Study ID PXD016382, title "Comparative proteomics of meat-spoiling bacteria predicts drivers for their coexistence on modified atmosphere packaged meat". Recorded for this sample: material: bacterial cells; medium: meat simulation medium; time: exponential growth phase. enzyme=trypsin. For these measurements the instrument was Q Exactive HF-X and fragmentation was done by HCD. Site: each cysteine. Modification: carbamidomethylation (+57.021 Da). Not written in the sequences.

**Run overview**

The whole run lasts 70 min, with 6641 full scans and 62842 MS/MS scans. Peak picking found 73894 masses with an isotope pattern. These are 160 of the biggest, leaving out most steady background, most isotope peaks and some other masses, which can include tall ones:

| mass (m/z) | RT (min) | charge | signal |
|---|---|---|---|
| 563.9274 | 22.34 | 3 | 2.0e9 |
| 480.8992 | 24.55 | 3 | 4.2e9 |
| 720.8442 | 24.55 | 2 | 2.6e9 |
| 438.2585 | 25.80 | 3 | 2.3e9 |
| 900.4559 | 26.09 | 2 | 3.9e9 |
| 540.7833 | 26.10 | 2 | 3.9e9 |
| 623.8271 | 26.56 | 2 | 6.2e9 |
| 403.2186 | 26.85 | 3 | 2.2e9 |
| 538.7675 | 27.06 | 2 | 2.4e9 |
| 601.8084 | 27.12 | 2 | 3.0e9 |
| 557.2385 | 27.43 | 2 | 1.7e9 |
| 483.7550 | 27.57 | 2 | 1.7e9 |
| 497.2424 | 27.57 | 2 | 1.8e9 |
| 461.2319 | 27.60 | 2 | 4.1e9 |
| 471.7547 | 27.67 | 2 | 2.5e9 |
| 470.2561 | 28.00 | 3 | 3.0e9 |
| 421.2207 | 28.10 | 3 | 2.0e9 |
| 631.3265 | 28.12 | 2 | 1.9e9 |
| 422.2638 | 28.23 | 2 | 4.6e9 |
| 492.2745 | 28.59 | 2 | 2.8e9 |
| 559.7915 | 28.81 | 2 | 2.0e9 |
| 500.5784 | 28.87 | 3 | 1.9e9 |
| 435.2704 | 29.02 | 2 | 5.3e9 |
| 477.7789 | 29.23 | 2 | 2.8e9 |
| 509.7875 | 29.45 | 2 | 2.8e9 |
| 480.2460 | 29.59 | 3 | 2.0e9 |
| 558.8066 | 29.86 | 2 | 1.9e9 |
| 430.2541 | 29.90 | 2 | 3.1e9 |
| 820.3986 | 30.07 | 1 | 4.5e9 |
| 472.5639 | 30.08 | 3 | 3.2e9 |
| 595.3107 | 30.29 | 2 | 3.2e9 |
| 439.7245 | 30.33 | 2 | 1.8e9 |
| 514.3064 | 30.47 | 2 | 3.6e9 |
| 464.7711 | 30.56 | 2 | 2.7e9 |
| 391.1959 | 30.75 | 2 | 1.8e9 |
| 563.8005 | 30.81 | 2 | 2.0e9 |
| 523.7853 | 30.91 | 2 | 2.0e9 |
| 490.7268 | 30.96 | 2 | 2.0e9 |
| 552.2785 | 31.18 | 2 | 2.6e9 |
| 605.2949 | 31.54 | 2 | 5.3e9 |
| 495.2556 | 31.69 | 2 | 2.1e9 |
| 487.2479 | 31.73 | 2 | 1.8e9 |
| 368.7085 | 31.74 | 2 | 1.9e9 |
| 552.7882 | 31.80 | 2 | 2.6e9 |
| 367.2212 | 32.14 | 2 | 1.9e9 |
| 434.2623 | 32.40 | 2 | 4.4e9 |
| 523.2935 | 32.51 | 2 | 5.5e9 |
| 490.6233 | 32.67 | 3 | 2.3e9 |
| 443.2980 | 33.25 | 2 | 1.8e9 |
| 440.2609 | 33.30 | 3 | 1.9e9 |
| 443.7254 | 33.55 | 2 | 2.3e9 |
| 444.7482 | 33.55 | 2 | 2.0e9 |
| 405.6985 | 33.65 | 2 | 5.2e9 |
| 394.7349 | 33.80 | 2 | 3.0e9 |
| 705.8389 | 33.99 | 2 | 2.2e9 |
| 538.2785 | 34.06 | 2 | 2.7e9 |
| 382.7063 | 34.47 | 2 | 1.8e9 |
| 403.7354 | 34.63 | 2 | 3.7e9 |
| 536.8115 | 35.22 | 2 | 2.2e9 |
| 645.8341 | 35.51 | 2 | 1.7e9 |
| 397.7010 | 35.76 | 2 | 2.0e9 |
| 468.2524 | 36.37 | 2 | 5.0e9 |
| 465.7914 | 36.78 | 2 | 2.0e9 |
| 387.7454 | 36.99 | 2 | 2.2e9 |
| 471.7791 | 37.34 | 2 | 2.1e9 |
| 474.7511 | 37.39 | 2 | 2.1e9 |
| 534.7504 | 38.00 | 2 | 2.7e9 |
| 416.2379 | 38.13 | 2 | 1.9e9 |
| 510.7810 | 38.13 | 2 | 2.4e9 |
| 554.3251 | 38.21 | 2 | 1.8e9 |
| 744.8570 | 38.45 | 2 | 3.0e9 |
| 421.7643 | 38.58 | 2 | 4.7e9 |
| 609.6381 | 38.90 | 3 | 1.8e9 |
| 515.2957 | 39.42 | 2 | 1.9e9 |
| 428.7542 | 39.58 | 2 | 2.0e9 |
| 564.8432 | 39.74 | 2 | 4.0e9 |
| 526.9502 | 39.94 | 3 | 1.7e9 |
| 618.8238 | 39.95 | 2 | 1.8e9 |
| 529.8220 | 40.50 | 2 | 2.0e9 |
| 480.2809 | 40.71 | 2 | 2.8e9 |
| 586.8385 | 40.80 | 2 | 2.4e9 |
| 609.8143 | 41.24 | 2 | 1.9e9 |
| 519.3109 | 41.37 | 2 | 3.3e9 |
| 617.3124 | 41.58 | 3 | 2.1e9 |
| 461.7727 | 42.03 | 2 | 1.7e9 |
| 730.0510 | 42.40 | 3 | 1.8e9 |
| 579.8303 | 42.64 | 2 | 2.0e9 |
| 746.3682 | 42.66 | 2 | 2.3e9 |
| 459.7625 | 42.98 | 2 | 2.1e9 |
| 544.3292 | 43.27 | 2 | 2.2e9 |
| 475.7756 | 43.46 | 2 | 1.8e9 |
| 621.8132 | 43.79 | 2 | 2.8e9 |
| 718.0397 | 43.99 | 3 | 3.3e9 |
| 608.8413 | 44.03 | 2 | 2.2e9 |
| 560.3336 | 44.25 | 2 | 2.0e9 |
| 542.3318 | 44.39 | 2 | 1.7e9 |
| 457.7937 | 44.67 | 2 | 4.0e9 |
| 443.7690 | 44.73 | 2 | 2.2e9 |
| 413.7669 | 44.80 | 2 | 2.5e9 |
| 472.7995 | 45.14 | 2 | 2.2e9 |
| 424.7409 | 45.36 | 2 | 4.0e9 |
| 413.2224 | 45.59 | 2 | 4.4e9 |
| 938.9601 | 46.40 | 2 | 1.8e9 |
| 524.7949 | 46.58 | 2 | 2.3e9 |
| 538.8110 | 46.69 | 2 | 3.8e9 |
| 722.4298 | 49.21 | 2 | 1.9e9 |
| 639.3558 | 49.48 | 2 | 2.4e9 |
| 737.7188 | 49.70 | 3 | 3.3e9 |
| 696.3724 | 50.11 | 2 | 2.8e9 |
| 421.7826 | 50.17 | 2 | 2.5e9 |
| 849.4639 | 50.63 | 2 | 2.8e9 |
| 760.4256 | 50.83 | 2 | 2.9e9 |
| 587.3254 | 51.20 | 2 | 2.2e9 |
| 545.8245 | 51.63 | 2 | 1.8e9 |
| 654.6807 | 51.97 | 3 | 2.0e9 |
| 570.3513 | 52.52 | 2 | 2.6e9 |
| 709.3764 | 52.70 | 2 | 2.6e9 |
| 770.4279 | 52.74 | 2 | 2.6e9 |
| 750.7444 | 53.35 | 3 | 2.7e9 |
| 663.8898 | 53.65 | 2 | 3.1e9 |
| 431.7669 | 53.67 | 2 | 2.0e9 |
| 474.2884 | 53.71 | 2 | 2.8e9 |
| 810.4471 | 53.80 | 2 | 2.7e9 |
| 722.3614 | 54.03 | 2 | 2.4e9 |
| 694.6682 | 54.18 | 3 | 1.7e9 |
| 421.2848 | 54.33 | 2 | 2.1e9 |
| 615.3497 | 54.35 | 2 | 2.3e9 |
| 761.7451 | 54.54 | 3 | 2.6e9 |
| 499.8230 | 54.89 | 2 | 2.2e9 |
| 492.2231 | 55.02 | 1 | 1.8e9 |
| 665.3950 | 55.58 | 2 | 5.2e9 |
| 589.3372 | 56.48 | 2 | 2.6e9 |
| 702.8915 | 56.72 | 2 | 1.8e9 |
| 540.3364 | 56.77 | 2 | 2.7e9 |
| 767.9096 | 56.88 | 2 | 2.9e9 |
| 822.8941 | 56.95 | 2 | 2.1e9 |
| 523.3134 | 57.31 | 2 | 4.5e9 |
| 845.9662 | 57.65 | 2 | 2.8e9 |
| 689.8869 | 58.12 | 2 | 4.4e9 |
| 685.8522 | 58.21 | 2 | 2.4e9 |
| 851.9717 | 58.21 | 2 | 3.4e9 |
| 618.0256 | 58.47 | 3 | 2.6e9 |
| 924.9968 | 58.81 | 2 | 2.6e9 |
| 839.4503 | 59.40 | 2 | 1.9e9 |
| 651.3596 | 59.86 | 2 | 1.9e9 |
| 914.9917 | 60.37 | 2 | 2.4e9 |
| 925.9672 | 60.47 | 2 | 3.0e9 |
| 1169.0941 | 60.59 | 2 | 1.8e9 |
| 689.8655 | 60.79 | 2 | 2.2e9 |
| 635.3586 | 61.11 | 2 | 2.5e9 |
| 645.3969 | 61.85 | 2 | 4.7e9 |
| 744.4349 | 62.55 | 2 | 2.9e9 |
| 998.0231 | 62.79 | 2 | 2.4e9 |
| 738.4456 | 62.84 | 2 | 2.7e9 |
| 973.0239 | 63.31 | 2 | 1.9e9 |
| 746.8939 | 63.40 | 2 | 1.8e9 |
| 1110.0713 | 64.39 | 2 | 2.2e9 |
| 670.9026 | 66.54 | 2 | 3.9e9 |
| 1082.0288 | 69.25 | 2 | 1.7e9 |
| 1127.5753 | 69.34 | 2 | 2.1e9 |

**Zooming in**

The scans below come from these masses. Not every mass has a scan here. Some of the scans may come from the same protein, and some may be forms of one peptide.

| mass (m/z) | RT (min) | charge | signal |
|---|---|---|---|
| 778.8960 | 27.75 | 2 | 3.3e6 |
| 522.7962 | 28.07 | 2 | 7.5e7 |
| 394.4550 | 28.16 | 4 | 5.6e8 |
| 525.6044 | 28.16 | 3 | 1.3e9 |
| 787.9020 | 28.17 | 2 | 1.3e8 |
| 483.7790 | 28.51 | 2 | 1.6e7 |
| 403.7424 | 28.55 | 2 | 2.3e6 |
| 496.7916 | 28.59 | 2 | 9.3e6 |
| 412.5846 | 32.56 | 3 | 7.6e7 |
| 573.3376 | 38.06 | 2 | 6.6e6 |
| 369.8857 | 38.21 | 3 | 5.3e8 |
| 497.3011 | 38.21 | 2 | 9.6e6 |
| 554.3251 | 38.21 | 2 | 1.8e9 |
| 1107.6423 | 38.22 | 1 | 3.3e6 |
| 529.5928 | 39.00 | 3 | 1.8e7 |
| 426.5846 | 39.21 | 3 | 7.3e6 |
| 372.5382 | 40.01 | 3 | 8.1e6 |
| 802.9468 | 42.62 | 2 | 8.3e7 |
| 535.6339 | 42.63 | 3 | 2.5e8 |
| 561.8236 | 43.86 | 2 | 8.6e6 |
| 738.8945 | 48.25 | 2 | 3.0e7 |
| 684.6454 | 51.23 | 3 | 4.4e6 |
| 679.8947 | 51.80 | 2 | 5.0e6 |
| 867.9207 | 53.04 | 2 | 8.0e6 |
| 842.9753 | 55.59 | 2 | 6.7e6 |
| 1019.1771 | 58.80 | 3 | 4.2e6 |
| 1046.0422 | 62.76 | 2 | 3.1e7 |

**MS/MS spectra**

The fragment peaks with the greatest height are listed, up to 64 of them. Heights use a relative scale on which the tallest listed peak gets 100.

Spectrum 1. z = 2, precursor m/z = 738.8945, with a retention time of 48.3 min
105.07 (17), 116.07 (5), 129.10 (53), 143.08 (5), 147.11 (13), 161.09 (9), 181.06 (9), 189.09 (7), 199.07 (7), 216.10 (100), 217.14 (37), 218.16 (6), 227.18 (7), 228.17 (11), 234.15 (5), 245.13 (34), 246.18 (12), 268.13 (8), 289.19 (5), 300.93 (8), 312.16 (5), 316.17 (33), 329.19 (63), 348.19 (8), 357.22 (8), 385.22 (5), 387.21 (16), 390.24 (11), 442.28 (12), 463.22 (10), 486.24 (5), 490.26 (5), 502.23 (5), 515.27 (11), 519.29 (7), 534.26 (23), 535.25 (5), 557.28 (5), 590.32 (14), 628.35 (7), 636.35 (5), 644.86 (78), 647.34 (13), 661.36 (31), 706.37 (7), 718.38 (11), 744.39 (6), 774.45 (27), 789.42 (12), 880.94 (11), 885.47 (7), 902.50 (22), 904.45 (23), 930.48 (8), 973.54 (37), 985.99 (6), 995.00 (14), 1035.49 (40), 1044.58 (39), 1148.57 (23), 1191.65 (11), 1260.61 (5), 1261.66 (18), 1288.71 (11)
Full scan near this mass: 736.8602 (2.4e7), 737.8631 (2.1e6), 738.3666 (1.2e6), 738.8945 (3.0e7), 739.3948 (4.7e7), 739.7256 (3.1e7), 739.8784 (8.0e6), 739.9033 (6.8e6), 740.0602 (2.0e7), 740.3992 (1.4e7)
Marked peaks: y1 +K 147.11 | y2 +A 218.16 | y3 +A 289.19 | y4 +T 390.24 | y5 +E 519.29 | y6 +A 590.32 | y7 +A 661.36 | y8 +L 774.45 | y9 +Q 902.50 | y10 +A 973.54 | y11 +A 1044.58 | y12 +F 1191.65 | y13 +P 1288.71 | y13^2+ 644.86 | b2 +ST 189.09 | y1-H2O 129.10 | y9-NH3 885.47 | y13-NH3^2+ 636.35 | b3-H2O 268.13 | b5-H2O 486.24 | b6-H2O 557.28 | a2 161.09 | int(PFA) 316.17 | int(LAAE) 385.22 | int(PFAA) 387.21 | int(PFAAQ) 515.27 | int(PFAAQL) 628.35
First choice: STPFAAQLAAETAAK
Conf.: 0.90
Probably mixed in: SQLLMDAAIADNSK (2+), giving b2 216.10 | y2 234.15 | b3 329.19 | y3 348.19 | y4 463.22 | y5 534.26 | y6 647.34 | y7 718.38 | y8 789.42 | y9 904.45 | y10 1035.49 | y11 1148.57 | y12 1261.66

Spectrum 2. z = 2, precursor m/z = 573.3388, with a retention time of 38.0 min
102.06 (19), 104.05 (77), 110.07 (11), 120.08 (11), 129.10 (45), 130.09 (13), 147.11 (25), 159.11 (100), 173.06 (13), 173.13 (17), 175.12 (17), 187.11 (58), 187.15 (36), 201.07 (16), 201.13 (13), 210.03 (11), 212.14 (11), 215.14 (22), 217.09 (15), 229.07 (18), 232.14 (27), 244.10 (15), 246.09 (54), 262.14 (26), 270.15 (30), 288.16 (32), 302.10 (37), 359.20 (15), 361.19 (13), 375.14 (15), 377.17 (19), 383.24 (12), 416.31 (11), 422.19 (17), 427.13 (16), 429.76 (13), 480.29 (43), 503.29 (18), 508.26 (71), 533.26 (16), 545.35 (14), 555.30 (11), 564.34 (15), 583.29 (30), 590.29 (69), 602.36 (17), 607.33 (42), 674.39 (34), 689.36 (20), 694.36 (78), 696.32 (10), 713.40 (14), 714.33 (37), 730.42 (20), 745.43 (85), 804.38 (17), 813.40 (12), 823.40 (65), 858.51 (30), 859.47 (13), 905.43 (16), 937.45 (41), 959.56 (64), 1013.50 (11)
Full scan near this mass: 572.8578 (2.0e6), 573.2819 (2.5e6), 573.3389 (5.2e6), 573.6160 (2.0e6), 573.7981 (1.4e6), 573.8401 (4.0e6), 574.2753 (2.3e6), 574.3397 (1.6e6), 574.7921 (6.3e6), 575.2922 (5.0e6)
Marked peaks: y1 +K 147.11 | y3 +LR 416.31 | y4 +E 545.35 | y5 +E 674.39 | y6 +A 745.43 | y7 +L 858.51 | y7^2+ 429.76 | y8 +T 959.56 | y8^2+ 480.29 | b2 +SV 187.11 | b3 +T 288.16 | y1-H2O 129.10 | y1-NH3 130.09 | b3-H2O 270.15 | b4-H2O 383.24 | a2 159.11 | immonium E 102.06
First choice: SVTLAEELRK
Conf.: 0.99
Probably mixed in: TTHTAAMVTDVGGVDDK (3+), giving y2 262.14 | y3 377.17 | y5 533.26 | b6 583.29 | y6 590.29 | y7 689.36 | y8 804.38 | b8 813.40 | y9 905.43

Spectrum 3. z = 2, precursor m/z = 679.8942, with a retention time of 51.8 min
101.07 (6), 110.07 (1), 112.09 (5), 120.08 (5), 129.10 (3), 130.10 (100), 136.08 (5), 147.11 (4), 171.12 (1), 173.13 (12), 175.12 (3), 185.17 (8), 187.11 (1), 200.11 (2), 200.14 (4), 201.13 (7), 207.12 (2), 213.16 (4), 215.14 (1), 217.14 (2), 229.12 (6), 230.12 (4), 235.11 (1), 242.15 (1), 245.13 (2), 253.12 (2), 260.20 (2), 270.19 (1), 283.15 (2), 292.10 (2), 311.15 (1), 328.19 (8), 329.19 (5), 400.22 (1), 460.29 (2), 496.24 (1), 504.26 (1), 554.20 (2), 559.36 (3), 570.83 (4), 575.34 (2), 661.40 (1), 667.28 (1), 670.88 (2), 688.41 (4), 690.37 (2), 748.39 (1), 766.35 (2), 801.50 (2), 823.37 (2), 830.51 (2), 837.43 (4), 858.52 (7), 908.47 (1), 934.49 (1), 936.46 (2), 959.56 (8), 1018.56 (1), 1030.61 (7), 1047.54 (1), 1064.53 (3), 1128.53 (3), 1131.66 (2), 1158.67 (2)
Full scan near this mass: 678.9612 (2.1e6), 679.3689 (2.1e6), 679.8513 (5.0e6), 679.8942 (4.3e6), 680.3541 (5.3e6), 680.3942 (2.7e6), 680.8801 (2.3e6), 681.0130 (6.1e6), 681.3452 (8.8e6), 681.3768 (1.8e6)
Marked peaks: y1 +R 175.12 | y4 +TAI 460.29 | y5 +V 559.36 | y6 +E 688.41 | y7 +L 801.50 | y8 +G 858.52 | y9 +T 959.56 | y10 +A 1030.61 | y11 +Q 1158.67 | b2 +SL 201.13 | b3 +Q 329.19 | b4 +A 400.22 | y11-H2O^2+ 570.83 | a2 173.13 | int(ATG) 230.12 | immonium Q 101.07 | immonium R-NH3 112.09
First choice: SLQATGLEVTAIR
Conf.: 0.99

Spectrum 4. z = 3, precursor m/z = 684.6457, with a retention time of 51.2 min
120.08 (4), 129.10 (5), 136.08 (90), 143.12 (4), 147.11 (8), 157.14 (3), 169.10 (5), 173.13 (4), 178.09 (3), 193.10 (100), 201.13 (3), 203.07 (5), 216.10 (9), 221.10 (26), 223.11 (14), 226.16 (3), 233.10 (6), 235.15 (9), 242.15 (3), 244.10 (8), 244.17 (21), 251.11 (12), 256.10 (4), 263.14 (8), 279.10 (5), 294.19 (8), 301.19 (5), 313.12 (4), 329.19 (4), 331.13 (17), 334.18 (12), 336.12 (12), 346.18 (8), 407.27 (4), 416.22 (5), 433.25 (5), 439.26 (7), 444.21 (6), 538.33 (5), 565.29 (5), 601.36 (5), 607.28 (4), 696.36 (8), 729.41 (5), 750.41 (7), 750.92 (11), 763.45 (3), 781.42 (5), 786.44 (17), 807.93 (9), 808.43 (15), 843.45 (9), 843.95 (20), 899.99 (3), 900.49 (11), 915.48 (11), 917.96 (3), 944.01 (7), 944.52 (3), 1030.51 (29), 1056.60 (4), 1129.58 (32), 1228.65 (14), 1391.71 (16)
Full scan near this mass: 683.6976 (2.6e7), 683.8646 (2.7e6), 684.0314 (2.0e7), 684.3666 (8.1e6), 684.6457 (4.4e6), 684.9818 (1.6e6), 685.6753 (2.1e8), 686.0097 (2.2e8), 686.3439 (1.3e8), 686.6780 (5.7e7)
Marked peaks: -
First choice: unidentified

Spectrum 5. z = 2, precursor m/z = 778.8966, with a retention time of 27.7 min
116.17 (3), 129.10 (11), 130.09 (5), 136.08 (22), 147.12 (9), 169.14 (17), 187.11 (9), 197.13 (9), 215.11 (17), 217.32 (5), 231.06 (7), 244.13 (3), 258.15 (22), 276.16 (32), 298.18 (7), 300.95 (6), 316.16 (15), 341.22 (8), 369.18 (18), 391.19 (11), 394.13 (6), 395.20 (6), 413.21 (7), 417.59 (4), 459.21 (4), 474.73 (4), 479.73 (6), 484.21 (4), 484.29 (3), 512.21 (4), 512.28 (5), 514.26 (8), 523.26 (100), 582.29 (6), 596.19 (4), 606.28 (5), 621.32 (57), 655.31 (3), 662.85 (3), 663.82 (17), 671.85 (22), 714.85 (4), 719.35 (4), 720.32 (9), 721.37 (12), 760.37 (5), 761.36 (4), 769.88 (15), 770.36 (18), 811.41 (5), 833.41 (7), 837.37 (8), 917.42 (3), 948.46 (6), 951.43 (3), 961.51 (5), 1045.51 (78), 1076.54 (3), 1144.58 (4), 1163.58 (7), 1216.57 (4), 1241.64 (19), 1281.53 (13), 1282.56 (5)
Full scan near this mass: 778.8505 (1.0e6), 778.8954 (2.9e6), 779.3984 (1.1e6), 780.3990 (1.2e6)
Marked peaks: y1 +K 147.12 | y3 +PP 341.22 | y7 811.41 | y8 +H 948.46 | y8^2+ 474.73 | y9 +P 1045.51 | y9^2+ 523.26 | y10 +V 1144.58 | y11 +P 1241.64 | y11^2+ 621.32 | y12^2+ +T 671.85 | b2 +DV 215.11 | b3 +T 316.16 | b4 +P 413.21 | b5 +V 512.28 | b11 1216.57 | y1-H2O 129.10 | y1-NH3 130.09 | y12-H2O^2+ 662.85 | b4-H2O 395.20 | a2 187.11 | int(PV-CO) 169.14 | int(PV) 197.13 | int(VTP) 298.18
First choice: DVTPVPHN[Ammonia-loss]GCRPPK
Conf.: 0.70
Alternatives: something unlisted - 0.30

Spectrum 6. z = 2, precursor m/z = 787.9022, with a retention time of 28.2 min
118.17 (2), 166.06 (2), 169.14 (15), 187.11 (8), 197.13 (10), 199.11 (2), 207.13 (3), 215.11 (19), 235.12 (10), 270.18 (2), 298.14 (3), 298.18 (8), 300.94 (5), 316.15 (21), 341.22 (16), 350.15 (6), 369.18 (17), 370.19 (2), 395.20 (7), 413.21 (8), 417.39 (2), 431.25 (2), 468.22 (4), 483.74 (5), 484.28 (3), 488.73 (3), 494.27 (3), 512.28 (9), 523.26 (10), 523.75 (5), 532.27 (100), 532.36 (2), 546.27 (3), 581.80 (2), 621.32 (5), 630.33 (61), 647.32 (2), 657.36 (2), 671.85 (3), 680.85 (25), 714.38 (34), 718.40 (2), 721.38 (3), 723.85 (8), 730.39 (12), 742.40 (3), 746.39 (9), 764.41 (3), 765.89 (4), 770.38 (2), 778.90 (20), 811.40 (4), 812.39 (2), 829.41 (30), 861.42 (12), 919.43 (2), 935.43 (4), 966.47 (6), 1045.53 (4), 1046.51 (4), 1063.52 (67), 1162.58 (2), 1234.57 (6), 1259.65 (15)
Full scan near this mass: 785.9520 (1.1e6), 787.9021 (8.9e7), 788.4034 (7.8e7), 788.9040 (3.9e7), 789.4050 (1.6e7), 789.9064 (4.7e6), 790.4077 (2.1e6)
Marked peaks: y3 +PPK 341.22 | y5 +CR 657.36 | y6 +G 714.38 | y7 +N[Deamidated] 829.41 | y8 +H 966.47 | y8^2+ 483.74 | y9 +P 1063.52 | y9^2+ 532.27 | y10^2+ +V 581.80 | y11 +P 1259.65 | y11^2+ 630.33 | y12^2+ +T 680.85 | y13^2+ +V 730.39 | b2 +DV 215.11 | b3 +T 316.15 | b4 +P 413.21 | b5 +V 512.28 | b7 +PH 746.39 | b8 +N[Deamidated] 861.42 | b11 +GCR 1234.57 | y9-NH3^2+ 523.75 | y12-H2O^2+ 671.85 | y13-H2O^2+ 721.38 | b3-H2O 298.14 | b4-H2O 395.20 | b5-H2O 494.27 | a2 187.11 | a5 484.28 | a7 718.40 | p-H2O^2+ 778.90 | int(PV-CO) 169.14 | int(PV) 197.13 | int(TP) 199.11 | int(PH-CO) 207.13 | int(PH) 235.12 | int(VTP) 298.18 | int(PHN[Deamidated]) 350.15 | int(PVPH) 431.25 | int(PVPHN[Deamidated]) 546.27
First choice: DVTPVPHN[Deamidated]GCRPPK
Conf.: 0.99

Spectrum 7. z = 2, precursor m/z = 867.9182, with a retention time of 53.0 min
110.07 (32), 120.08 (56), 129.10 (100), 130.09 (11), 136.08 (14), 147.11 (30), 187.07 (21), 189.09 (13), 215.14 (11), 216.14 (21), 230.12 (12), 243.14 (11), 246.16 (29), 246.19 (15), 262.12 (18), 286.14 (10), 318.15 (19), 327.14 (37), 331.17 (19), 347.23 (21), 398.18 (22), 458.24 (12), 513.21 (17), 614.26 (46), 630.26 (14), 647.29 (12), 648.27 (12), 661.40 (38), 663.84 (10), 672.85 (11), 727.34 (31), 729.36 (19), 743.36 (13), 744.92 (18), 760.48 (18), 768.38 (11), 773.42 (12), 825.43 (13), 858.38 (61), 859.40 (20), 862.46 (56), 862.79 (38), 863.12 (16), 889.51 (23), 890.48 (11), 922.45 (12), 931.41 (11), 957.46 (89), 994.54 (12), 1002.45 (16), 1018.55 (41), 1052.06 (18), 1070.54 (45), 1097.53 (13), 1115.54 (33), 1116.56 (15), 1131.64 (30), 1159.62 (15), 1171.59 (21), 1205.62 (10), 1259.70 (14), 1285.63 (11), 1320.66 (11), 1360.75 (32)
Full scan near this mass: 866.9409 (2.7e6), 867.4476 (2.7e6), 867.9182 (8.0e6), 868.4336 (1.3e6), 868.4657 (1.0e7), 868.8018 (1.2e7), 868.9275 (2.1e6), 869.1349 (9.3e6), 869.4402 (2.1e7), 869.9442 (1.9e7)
Marked peaks: y3 +HGN 327.14 | y4 +A 398.18 | y5 +D 513.21 | y6 +T 614.26 | y7 +I 727.34 | y8 +M 858.38 | y9 +V 957.46 | y10 +I 1070.54 | y11 +T 1171.59 | y12 +N 1285.63 | b2 +ST 189.09 | b3-H2O 318.15 | b6-H2O 647.29 | b6-NH3 648.27 | p-NH3^2+ 859.40 | immonium H 110.07 | immonium F 120.08
First choice: STFNNTIVMITDAHGN
Conf.: 0.99

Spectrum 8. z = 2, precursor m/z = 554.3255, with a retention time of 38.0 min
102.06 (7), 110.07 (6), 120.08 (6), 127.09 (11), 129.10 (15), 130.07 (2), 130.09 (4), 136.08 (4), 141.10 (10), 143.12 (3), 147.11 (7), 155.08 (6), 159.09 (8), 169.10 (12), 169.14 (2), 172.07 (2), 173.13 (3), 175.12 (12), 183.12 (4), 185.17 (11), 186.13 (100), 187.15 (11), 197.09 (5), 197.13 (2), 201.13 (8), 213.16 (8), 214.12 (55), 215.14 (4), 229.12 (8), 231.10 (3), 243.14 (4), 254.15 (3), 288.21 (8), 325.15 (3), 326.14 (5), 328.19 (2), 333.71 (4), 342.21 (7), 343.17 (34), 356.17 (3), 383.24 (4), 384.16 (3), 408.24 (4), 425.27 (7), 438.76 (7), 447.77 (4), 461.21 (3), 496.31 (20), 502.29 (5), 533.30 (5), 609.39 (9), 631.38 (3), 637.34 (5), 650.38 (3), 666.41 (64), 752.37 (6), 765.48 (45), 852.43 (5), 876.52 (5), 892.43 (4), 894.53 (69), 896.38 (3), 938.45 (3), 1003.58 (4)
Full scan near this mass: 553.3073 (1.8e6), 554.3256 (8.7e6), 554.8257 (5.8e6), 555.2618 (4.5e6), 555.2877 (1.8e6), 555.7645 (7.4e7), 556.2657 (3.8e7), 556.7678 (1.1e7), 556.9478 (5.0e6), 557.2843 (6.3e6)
Marked peaks: y1 +R 175.12 | y2 +I 288.21 | y3 +H 425.27 | y4 +A 496.31 | y5 +I 609.39 | y6 +G 666.41 | y6^2+ 333.71 | y7 +V 765.48 | y7^2+ 383.24 | y8 +E 894.53 | y8^2+ 447.77 | b2 +NV 214.12 | b3 +E 343.17 | y3-NH3 408.24 | y8-H2O 876.52 | y8-H2O^2+ 438.76 | b2-NH3 197.09 | b3-H2O 325.15 | b3-NH3 326.14 | a2 186.13 | int(VE-CO) 201.13 | int(VE) 229.12 | int(VEV) 328.19 | immonium E 102.06 | immonium H 110.07
First choice: NVEVGIAHIR
Conf.: 0.99

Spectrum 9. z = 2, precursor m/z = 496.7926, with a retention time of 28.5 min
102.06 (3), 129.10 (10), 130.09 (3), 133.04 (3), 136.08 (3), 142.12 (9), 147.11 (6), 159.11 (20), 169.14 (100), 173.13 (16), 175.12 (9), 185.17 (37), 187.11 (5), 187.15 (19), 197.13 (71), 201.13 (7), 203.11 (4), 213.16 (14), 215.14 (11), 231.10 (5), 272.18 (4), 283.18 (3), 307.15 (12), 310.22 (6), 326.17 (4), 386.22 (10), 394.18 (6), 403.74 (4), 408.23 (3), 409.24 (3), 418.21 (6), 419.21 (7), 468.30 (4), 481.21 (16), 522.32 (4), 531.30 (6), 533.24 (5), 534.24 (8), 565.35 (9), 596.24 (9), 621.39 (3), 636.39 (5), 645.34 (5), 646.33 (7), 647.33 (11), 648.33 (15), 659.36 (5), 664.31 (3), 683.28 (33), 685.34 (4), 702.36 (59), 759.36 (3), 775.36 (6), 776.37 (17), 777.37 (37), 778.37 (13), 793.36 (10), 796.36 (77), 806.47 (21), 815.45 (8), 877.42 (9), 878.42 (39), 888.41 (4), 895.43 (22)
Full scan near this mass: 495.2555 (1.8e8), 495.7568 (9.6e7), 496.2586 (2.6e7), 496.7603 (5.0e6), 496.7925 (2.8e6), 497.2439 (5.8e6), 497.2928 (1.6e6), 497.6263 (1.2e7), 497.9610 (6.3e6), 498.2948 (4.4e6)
Marked peaks: y1 +R 175.12 | y2 +P 272.18 | y3 +H 409.24 | y4 +I 522.32 | y5 +V 621.39 | y8 +GGA 806.47 | y8^2+ 403.74 | b2 +SV 187.11 | a2 159.11
First choice: SVGGAVIHPR
Conf.: 0.90
Probably mixed in: RSGETKPVAPPVPR (3+), giving y4 468.30 | y5 565.35 | y6 636.39 | b6 659.36

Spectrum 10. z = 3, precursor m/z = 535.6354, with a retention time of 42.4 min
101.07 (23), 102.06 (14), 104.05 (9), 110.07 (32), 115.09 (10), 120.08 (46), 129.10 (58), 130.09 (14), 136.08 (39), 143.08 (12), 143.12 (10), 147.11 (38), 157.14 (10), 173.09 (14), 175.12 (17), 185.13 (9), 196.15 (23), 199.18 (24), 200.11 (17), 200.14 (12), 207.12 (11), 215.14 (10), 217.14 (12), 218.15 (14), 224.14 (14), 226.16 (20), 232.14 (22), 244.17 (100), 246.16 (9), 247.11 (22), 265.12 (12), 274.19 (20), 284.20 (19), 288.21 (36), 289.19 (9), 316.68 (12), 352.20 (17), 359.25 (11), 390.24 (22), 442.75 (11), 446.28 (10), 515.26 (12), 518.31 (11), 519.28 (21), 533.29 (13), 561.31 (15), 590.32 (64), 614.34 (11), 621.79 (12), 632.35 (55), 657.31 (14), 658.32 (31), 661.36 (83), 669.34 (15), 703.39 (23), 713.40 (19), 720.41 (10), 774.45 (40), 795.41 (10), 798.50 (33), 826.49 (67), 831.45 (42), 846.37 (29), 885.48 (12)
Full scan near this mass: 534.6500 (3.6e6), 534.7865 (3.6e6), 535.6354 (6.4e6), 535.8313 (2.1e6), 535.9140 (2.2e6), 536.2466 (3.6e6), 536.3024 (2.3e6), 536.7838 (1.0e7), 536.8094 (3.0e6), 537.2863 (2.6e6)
Relative to scan 1, the neutral mass is about 128.11 Da heavier. The peaks in common include scan 1's y1, y2, y3, y4, y5, y6, y7 and y8.
Marked peaks: y1 +K 147.11 | y2 +A 218.15 | y3 +A 289.19 | y4 +T 390.24 | y5 +E 519.28 | y6 +A 590.32 | y7 +A 661.36 | y8 +L 774.45 | b5 561.31 | b6 +A 632.35 | b6^2+ 316.68 | b7 +A 703.39 | b7^2+ 352.20 | b8 +Q 831.45 | y1-H2O 129.10 | y1-NH3 130.09 | y2-H2O 200.14 | y9-NH3 885.48 | y9-H2O^2+ 442.75 | b6-H2O 614.34 | immonium Q 101.07 | immonium E 102.06 | immonium F 120.08
First choice: KSTPFAAQLAAETAAK
Conf.: 0.99

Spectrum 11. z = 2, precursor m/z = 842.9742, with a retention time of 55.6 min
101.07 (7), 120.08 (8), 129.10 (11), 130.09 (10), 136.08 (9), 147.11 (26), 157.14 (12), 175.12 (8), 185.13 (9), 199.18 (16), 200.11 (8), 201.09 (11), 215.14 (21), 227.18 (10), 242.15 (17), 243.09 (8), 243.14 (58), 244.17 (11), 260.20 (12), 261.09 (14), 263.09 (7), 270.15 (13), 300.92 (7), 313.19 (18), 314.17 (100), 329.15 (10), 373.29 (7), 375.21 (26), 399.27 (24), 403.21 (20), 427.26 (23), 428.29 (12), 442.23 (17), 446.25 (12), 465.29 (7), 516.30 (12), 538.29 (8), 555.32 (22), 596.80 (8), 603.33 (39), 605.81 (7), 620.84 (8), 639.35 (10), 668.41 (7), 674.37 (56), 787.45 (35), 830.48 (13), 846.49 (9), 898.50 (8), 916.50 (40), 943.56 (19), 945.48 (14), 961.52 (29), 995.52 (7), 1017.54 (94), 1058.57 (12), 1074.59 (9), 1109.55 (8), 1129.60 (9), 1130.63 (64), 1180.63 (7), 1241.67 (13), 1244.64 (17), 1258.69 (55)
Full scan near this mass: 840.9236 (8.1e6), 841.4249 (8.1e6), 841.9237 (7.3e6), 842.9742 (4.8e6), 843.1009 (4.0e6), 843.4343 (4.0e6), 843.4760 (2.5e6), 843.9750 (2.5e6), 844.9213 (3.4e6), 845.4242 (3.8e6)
Marked peaks: y1 +R 175.12 | y3 +NN 403.21 | y4 +I 516.30 | y5 +S 603.33 | y6 +A 674.37 | y7 +I 787.45 | y8 +E 916.50 | y9 +T 1017.54 | y10 +L 1130.63 | y11 +Q 1258.69 | b2 +LE 243.14 | b3 +A 314.17 | b4 +I 427.26 | b5 +Q 555.32 | b6 +L 668.41 | b8 +TE 898.50 | y11-NH3 1241.67 | y11-H2O^2+ 620.84 | b5-NH3 538.29 | a2 215.14 | a4 399.27 | int(AI-CO) 157.14 | int(AI) 185.13 | int(EA) 201.09 | int(IQ) 242.15 | int(AIQ) 313.19 | int(EAIQ) 442.23 | immonium Q 101.07
First choice: LEAIQLTEIASINNR
Conf.: 0.99

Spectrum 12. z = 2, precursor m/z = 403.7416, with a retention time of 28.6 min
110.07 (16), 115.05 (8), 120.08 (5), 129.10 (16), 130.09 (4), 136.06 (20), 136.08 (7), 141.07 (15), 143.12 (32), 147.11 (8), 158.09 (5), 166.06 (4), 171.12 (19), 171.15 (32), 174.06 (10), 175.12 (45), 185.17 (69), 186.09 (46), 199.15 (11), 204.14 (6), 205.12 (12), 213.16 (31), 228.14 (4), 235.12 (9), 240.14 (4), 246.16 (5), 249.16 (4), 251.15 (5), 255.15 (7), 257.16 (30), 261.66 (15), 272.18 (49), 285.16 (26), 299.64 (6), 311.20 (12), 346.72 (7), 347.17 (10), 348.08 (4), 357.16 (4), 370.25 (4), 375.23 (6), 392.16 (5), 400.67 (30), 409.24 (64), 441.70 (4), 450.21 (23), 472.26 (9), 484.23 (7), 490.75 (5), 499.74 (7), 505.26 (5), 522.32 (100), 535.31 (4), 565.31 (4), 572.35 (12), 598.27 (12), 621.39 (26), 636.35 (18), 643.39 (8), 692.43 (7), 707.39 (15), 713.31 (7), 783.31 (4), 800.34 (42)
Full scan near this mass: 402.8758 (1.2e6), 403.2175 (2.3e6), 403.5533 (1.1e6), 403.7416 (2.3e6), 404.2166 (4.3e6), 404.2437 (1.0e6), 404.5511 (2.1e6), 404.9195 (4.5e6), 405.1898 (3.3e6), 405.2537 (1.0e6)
Compared with scan 9, the neutral mass is about 186.10 Da lighter. Shared peaks include that scan's y1, y2, y3, y4 and y5.
Marked peaks: y1 +R 175.12 | y2 +P 272.18 | y3 +H 409.24 | y4 +I 522.32 | y4^2+ 261.66 | y5 +V 621.39 | y5^2+ 311.20 | y6 +A 692.43 | y6^2+ 346.72 | y7^2+ +G 375.23 | b2 +GG 115.05 | b3 +A 186.09 | b4 +V 285.16 | b6 +IH 535.31 | y2-NH3 255.15 | a3 158.09 | a4 257.16 | int(AV-CO) 143.12 | int(AV) 171.12 | int(VI-CO) 185.17 | int(VI) 213.16 | int(GAV) 228.14 | int(HP) 235.12 | int(IH) 251.15 | immonium H 110.07
First choice: GGAVIHPR
Conf.: 0.99

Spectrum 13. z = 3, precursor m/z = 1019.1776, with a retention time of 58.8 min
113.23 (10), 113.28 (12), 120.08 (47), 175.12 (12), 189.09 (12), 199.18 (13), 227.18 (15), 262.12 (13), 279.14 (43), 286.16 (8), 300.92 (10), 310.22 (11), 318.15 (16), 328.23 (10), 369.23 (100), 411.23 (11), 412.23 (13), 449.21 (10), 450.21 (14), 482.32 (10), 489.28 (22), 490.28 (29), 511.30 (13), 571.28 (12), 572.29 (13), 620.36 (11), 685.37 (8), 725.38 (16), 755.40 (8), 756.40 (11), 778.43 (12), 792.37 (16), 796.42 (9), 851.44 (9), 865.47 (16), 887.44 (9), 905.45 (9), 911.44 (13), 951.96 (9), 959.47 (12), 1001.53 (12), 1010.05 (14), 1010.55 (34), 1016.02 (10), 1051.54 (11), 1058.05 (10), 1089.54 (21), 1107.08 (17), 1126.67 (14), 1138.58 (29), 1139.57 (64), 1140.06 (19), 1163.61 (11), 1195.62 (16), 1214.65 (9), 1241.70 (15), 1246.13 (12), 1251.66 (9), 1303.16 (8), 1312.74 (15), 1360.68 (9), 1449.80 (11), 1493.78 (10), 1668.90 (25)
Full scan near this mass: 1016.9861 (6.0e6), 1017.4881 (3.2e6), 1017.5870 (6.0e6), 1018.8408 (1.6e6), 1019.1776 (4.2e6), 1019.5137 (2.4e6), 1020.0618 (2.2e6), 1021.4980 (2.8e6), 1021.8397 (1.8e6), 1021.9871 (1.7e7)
Marked peaks: y1 +R 175.12 | y6 620.36 | y8 +SA 778.43 | y9 +S 865.47 | y10 +W 1051.54 | y11 +S 1138.58 | y12 +I 1251.66 | y15 +GNA 1493.78 | y17^2+ +AH 851.44 | y19^2+ +TD 959.47 | y20^2+ +I 1016.02 | y21^2+ +M[Oxidation] 1089.54 | y23^2+ +IV 1195.62 | y24^2+ +T 1246.13 | y25^2+ +N 1303.16 | b2 +ST 189.09 | b4 +FN 450.21 | y23-CH4SO^2+ 1163.61 | b3-H2O 318.15 | immonium F 120.08
First choice: STFNNTIVM[Oxidation]ITDAHGNAISWSSAGALGFR with an M+1 precursor
Conf.: 0.95

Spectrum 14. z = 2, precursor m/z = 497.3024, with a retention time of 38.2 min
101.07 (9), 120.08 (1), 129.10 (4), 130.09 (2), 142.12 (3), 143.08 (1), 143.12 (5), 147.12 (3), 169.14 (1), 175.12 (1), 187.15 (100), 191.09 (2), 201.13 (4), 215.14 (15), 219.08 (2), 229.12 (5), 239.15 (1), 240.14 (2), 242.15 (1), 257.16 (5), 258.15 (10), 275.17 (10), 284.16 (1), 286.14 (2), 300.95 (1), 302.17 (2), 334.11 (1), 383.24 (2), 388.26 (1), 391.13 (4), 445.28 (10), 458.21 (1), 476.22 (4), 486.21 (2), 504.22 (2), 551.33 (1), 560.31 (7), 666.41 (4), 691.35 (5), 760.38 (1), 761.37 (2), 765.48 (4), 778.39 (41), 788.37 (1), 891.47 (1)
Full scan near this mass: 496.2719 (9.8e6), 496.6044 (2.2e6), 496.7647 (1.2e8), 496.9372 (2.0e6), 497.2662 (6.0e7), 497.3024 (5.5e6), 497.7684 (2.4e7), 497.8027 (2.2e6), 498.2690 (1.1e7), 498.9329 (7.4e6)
Marked peaks: y1 +R 175.12 | y6 666.41 | y7 +V 765.48 | y7^2+ 383.24 | b2 +VE 229.12 | b6-H2O 551.33 | a2 201.13
First choice: VEVGIAHIR
Conf.: 0.30
Alternatives: IANHLGLQK - 0.20; something unlisted - 0.50

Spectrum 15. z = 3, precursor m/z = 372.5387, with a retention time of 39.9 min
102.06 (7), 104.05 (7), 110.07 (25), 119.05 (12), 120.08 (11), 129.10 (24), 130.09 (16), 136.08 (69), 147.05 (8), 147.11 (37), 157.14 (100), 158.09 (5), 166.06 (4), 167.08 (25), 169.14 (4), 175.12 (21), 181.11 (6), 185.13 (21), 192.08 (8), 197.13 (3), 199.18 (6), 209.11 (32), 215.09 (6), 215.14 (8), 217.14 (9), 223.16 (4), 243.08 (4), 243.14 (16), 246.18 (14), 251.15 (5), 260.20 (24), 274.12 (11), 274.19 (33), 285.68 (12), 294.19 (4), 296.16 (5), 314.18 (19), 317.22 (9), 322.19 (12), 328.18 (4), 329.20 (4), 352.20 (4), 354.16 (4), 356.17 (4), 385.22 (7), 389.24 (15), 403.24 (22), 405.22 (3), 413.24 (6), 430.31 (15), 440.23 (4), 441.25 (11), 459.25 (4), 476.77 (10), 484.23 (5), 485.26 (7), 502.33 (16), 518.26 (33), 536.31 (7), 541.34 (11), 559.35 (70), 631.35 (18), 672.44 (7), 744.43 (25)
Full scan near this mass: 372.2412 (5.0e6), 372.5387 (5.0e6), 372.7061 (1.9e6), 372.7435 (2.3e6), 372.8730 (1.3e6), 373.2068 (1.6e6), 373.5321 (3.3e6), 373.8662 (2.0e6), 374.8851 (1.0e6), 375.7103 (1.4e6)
Marked peaks: y1 +R 175.12 | y2 +V 274.19 | y3 +E 403.24 | y4 +D 518.26 | y5 +L 631.35 | y6 +L 744.43 | y7^2+ +H 441.25 | y8^2+ +A 476.77 | b4 485.26 | y1-NH3 158.09 | b3-H2O 354.16 | int(AHL) 322.19 | immonium E 102.06 | immonium H 110.07 | immonium Y 136.08
First choice: YAHLLDEVR
Conf.: 0.99

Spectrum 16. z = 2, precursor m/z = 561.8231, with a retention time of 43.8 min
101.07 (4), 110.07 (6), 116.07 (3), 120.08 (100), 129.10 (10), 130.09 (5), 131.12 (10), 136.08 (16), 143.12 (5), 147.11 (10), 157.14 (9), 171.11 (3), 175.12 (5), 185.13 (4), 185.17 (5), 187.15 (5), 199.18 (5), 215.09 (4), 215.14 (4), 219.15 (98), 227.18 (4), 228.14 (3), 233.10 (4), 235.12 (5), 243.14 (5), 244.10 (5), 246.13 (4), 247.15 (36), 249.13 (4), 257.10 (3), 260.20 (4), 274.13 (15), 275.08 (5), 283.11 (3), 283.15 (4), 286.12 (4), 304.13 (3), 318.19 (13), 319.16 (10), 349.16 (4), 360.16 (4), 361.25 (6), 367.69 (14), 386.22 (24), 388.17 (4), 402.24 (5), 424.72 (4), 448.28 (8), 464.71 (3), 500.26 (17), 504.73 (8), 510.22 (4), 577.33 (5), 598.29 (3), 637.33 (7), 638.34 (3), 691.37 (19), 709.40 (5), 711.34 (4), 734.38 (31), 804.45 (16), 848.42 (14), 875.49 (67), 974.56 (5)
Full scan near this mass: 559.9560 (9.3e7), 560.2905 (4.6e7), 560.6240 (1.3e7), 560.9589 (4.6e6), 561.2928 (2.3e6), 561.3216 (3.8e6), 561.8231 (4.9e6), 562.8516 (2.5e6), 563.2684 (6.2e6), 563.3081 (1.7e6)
Marked peaks: y1 +K 147.11 | y2 +L 260.20 | y3 +T 361.25 | y4 +S 448.28 | y5 +E 577.33 | y6 +N 691.37 | y7 +L 804.45 | y8 +A 875.49 | y9 +V 974.56 | b2 +FV 247.15 | b3 +A 318.19 | y1-H2O 129.10 | y1-NH3 130.09 | a2 219.15 | int(VA-CO) 143.12 | int(AL-CO) 157.14 | int(VA) 171.11 | int(AL) 185.13 | int(TL-CO) 187.15 | int(TL) 215.14 | int(LN) 228.14 | int(NE) 244.10 | immonium F 120.08
First choice: FVALNESTLK with an M+1 precursor
Conf.: 0.99

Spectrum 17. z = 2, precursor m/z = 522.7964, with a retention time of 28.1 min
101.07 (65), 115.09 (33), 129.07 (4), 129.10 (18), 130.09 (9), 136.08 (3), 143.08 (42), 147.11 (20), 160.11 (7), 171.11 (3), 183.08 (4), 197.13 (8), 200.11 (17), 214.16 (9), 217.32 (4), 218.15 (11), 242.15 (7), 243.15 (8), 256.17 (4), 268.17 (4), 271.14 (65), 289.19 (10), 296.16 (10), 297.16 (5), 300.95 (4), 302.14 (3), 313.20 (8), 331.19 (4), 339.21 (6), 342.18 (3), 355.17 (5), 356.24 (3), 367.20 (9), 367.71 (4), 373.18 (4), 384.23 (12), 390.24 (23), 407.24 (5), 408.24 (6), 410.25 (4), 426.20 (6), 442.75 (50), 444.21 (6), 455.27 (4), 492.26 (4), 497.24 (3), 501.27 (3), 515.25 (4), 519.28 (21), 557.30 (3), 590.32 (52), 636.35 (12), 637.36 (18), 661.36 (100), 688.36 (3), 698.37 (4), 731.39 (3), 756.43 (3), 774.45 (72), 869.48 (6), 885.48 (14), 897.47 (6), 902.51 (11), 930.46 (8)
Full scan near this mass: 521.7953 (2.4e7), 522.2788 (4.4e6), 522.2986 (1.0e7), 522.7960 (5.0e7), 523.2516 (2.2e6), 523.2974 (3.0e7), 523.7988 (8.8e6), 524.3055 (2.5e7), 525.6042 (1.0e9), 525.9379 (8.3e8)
Against scan 1, this peptide measures about 432.20 Da lighter. Recurring here: that scan's y2, y3, y4, y5, y6, y7, y8 and y9.
Marked peaks: y1 +K 147.11 | y2 +A 218.15 | y3 +A 289.19 | y4 +T 390.24 | y5 +E 519.28 | y6 +A 590.32 | y7 +A 661.36 | y7^2+ 331.19 | y8 +L 774.45 | y9 +Q 902.51 | b2 +AA 143.08 | b3 +Q 271.14 | b4 +L 384.23 | b5 +A 455.27 | y1-H2O 129.10 | y1-NH3 130.09 | y5-H2O 501.27 | y8-H2O 756.43 | y9-NH3 885.48 | y9-H2O^2+ 442.75 | b4-NH3 367.20 | a2 115.09 | a3 243.15 | a4 356.24 | int(AQ) 200.11 | int(QL-CO) 214.16 | int(QL) 242.15 | int(LAA) 256.17 | int(AET) 302.14 | int(AAET) 373.18 | immonium Q 101.07
First choice: AAQLAAETAAK
Conf.: 0.99

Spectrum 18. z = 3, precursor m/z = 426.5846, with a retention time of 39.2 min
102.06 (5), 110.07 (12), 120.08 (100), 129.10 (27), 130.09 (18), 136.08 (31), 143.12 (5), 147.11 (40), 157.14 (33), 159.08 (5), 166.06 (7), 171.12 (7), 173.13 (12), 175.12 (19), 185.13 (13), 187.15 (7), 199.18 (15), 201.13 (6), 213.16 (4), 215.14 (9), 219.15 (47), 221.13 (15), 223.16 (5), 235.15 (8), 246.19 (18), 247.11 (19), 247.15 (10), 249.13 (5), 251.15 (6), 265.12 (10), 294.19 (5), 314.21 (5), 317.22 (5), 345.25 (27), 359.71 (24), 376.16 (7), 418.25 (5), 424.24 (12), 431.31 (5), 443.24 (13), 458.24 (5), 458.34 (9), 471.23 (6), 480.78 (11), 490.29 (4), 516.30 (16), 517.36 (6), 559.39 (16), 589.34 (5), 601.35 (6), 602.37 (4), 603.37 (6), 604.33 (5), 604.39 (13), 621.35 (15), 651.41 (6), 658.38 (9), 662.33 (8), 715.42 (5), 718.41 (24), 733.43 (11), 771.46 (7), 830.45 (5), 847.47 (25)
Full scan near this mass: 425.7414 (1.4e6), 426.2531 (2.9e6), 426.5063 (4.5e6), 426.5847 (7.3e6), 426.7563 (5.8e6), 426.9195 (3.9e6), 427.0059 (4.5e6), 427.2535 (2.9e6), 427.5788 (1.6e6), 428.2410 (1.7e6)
Marked peaks: y1 +R 175.12 | y5 604.39 | y6 +E 733.43 | y7 +N 847.47 | y7^2+ 424.24 | y8^2+ +L 480.78 | y9^2+ +A 516.30 | b2 +FV 247.15 | y5-NH3^2+ 294.19 | y6-H2O 715.42 | y7-NH3 830.45 | a2 219.15 | immonium E 102.06 | immonium F 120.08
First choice: FVALNESTLKR
Conf.: 0.99

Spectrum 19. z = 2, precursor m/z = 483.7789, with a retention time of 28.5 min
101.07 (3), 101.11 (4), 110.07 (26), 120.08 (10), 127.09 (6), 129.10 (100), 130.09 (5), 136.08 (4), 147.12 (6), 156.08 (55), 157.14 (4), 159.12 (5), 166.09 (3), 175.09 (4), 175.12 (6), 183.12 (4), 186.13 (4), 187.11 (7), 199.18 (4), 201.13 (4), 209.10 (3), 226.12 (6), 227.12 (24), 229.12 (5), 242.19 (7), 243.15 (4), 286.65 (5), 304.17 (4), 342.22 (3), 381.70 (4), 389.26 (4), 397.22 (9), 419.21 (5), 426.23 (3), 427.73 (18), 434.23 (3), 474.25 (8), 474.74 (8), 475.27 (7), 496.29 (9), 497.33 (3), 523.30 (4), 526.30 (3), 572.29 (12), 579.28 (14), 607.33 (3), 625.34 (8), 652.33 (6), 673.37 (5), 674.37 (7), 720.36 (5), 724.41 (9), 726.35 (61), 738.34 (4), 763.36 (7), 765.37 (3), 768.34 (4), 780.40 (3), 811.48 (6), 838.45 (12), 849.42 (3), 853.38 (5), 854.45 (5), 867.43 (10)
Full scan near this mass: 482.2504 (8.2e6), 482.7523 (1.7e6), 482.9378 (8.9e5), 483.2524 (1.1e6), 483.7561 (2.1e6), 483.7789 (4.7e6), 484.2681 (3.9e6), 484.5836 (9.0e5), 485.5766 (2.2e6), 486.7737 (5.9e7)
Marked peaks: y1 +H 156.08 | y2 +A 227.12 | y4 +GI 397.22 | y5 +V 496.29 | y6 +E 625.34 | y7 +V 724.41 | y8 +N 838.45 | b2 +KN 243.15 | b3 +V 342.22 | b8 811.48 | y6-H2O 607.33 | y6-H2O^2+ 304.17 | b2-NH3 226.12 | a1 101.11 | p-NH3^2+ 475.27 | immonium H 110.07
First choice: KNVEVGIAH
Conf.: 0.99

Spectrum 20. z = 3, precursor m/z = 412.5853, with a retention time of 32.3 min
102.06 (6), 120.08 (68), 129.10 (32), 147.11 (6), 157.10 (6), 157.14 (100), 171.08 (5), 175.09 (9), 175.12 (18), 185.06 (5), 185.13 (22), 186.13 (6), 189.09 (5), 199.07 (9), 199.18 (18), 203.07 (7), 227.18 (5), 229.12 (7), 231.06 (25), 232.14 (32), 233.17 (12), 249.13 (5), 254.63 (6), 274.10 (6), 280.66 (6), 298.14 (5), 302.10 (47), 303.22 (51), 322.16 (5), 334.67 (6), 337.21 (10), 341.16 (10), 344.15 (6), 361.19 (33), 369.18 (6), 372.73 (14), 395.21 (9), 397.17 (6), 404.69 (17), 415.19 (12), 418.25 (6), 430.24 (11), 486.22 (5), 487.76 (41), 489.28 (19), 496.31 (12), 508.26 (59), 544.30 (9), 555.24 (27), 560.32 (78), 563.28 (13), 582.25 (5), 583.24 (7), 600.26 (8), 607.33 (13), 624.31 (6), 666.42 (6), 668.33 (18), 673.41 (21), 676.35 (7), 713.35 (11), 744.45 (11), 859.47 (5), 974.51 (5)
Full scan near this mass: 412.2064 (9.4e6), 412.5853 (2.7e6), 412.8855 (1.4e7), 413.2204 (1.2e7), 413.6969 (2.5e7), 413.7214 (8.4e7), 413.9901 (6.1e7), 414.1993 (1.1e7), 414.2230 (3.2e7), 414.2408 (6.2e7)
Marked peaks: -
First choice: none found

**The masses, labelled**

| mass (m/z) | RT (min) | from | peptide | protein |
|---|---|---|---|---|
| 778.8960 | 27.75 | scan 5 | DVTPVPHN[Ammonia-loss]GCRPPK (uncertain) | rpsK, if the peptide is right |
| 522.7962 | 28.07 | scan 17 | AAQLAAETAAK | rpsK |
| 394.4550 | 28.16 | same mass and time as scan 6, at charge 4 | DVTPVPHN[Deamidated]GCRPPK | rpsK |
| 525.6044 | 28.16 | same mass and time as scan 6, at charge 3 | DVTPVPHN[Deamidated]GCRPPK | rpsK |
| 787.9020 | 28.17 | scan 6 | DVTPVPHN[Deamidated]GCRPPK | rpsK |
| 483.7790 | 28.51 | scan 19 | KNVEVGIAH | rpsK |
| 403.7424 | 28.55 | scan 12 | GGAVIHPR | nadK |
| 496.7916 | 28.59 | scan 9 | SVGGAVIHPR | nadK |
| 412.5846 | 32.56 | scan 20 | unknown | - |
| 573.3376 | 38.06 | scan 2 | SVTLAEELRK | nadK |
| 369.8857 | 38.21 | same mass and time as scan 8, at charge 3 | NVEVGIAHIR | rpsK |
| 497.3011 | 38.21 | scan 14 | VEVGIAHIR (only a guess) | rpsK, if the peptide is right |
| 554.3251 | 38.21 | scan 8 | NVEVGIAHIR | rpsK |
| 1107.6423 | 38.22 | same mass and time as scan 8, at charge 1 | NVEVGIAHIR | rpsK |
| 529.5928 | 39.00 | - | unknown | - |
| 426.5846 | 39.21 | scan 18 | FVALNESTLKR | nadK |
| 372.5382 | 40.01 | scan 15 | YAHLLDEVR | nadK |
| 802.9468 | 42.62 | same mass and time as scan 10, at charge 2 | KSTPFAAQLAAETAAK | rpsK |
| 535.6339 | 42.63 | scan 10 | KSTPFAAQLAAETAAK | rpsK |
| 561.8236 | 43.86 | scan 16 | FVALNESTLK with an M+1 precursor | nadK |
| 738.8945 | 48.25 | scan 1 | STPFAAQLAAETAAK | rpsK |
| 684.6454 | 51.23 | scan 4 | unknown | - |
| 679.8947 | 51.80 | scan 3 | SLQATGLEVTAIR | rpsK |
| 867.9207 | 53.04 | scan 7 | STFNNTIVMITDAHGN | rpsK |
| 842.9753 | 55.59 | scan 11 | LEAIQLTEIASINNR | nadK |
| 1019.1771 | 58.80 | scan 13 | STFNNTIVM[Oxidation]ITDAHGNAISWSSAGALGFR with an M+1 precursor | rpsK |
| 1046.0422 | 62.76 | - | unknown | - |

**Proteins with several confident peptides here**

- Scans 1, 3, 6, 7, 8, 10, 13, 17 and 19: 9 peptides of Small ribosomal subunit protein uS11 (rpsK, A0AAW9K0P6). These scans cover residues 14-53, 57-72 and 99-125 of its 129 residues. Scans 5 and 14 may belong here too.
- Scans 2, 9, 11, 12, 15, 16 and 18: 7 peptides of NAD kinase (nadK, A0AAW9K489). These scans cover residues 13-22, 55-63, 118-128 and 166-190 of its 270 residues.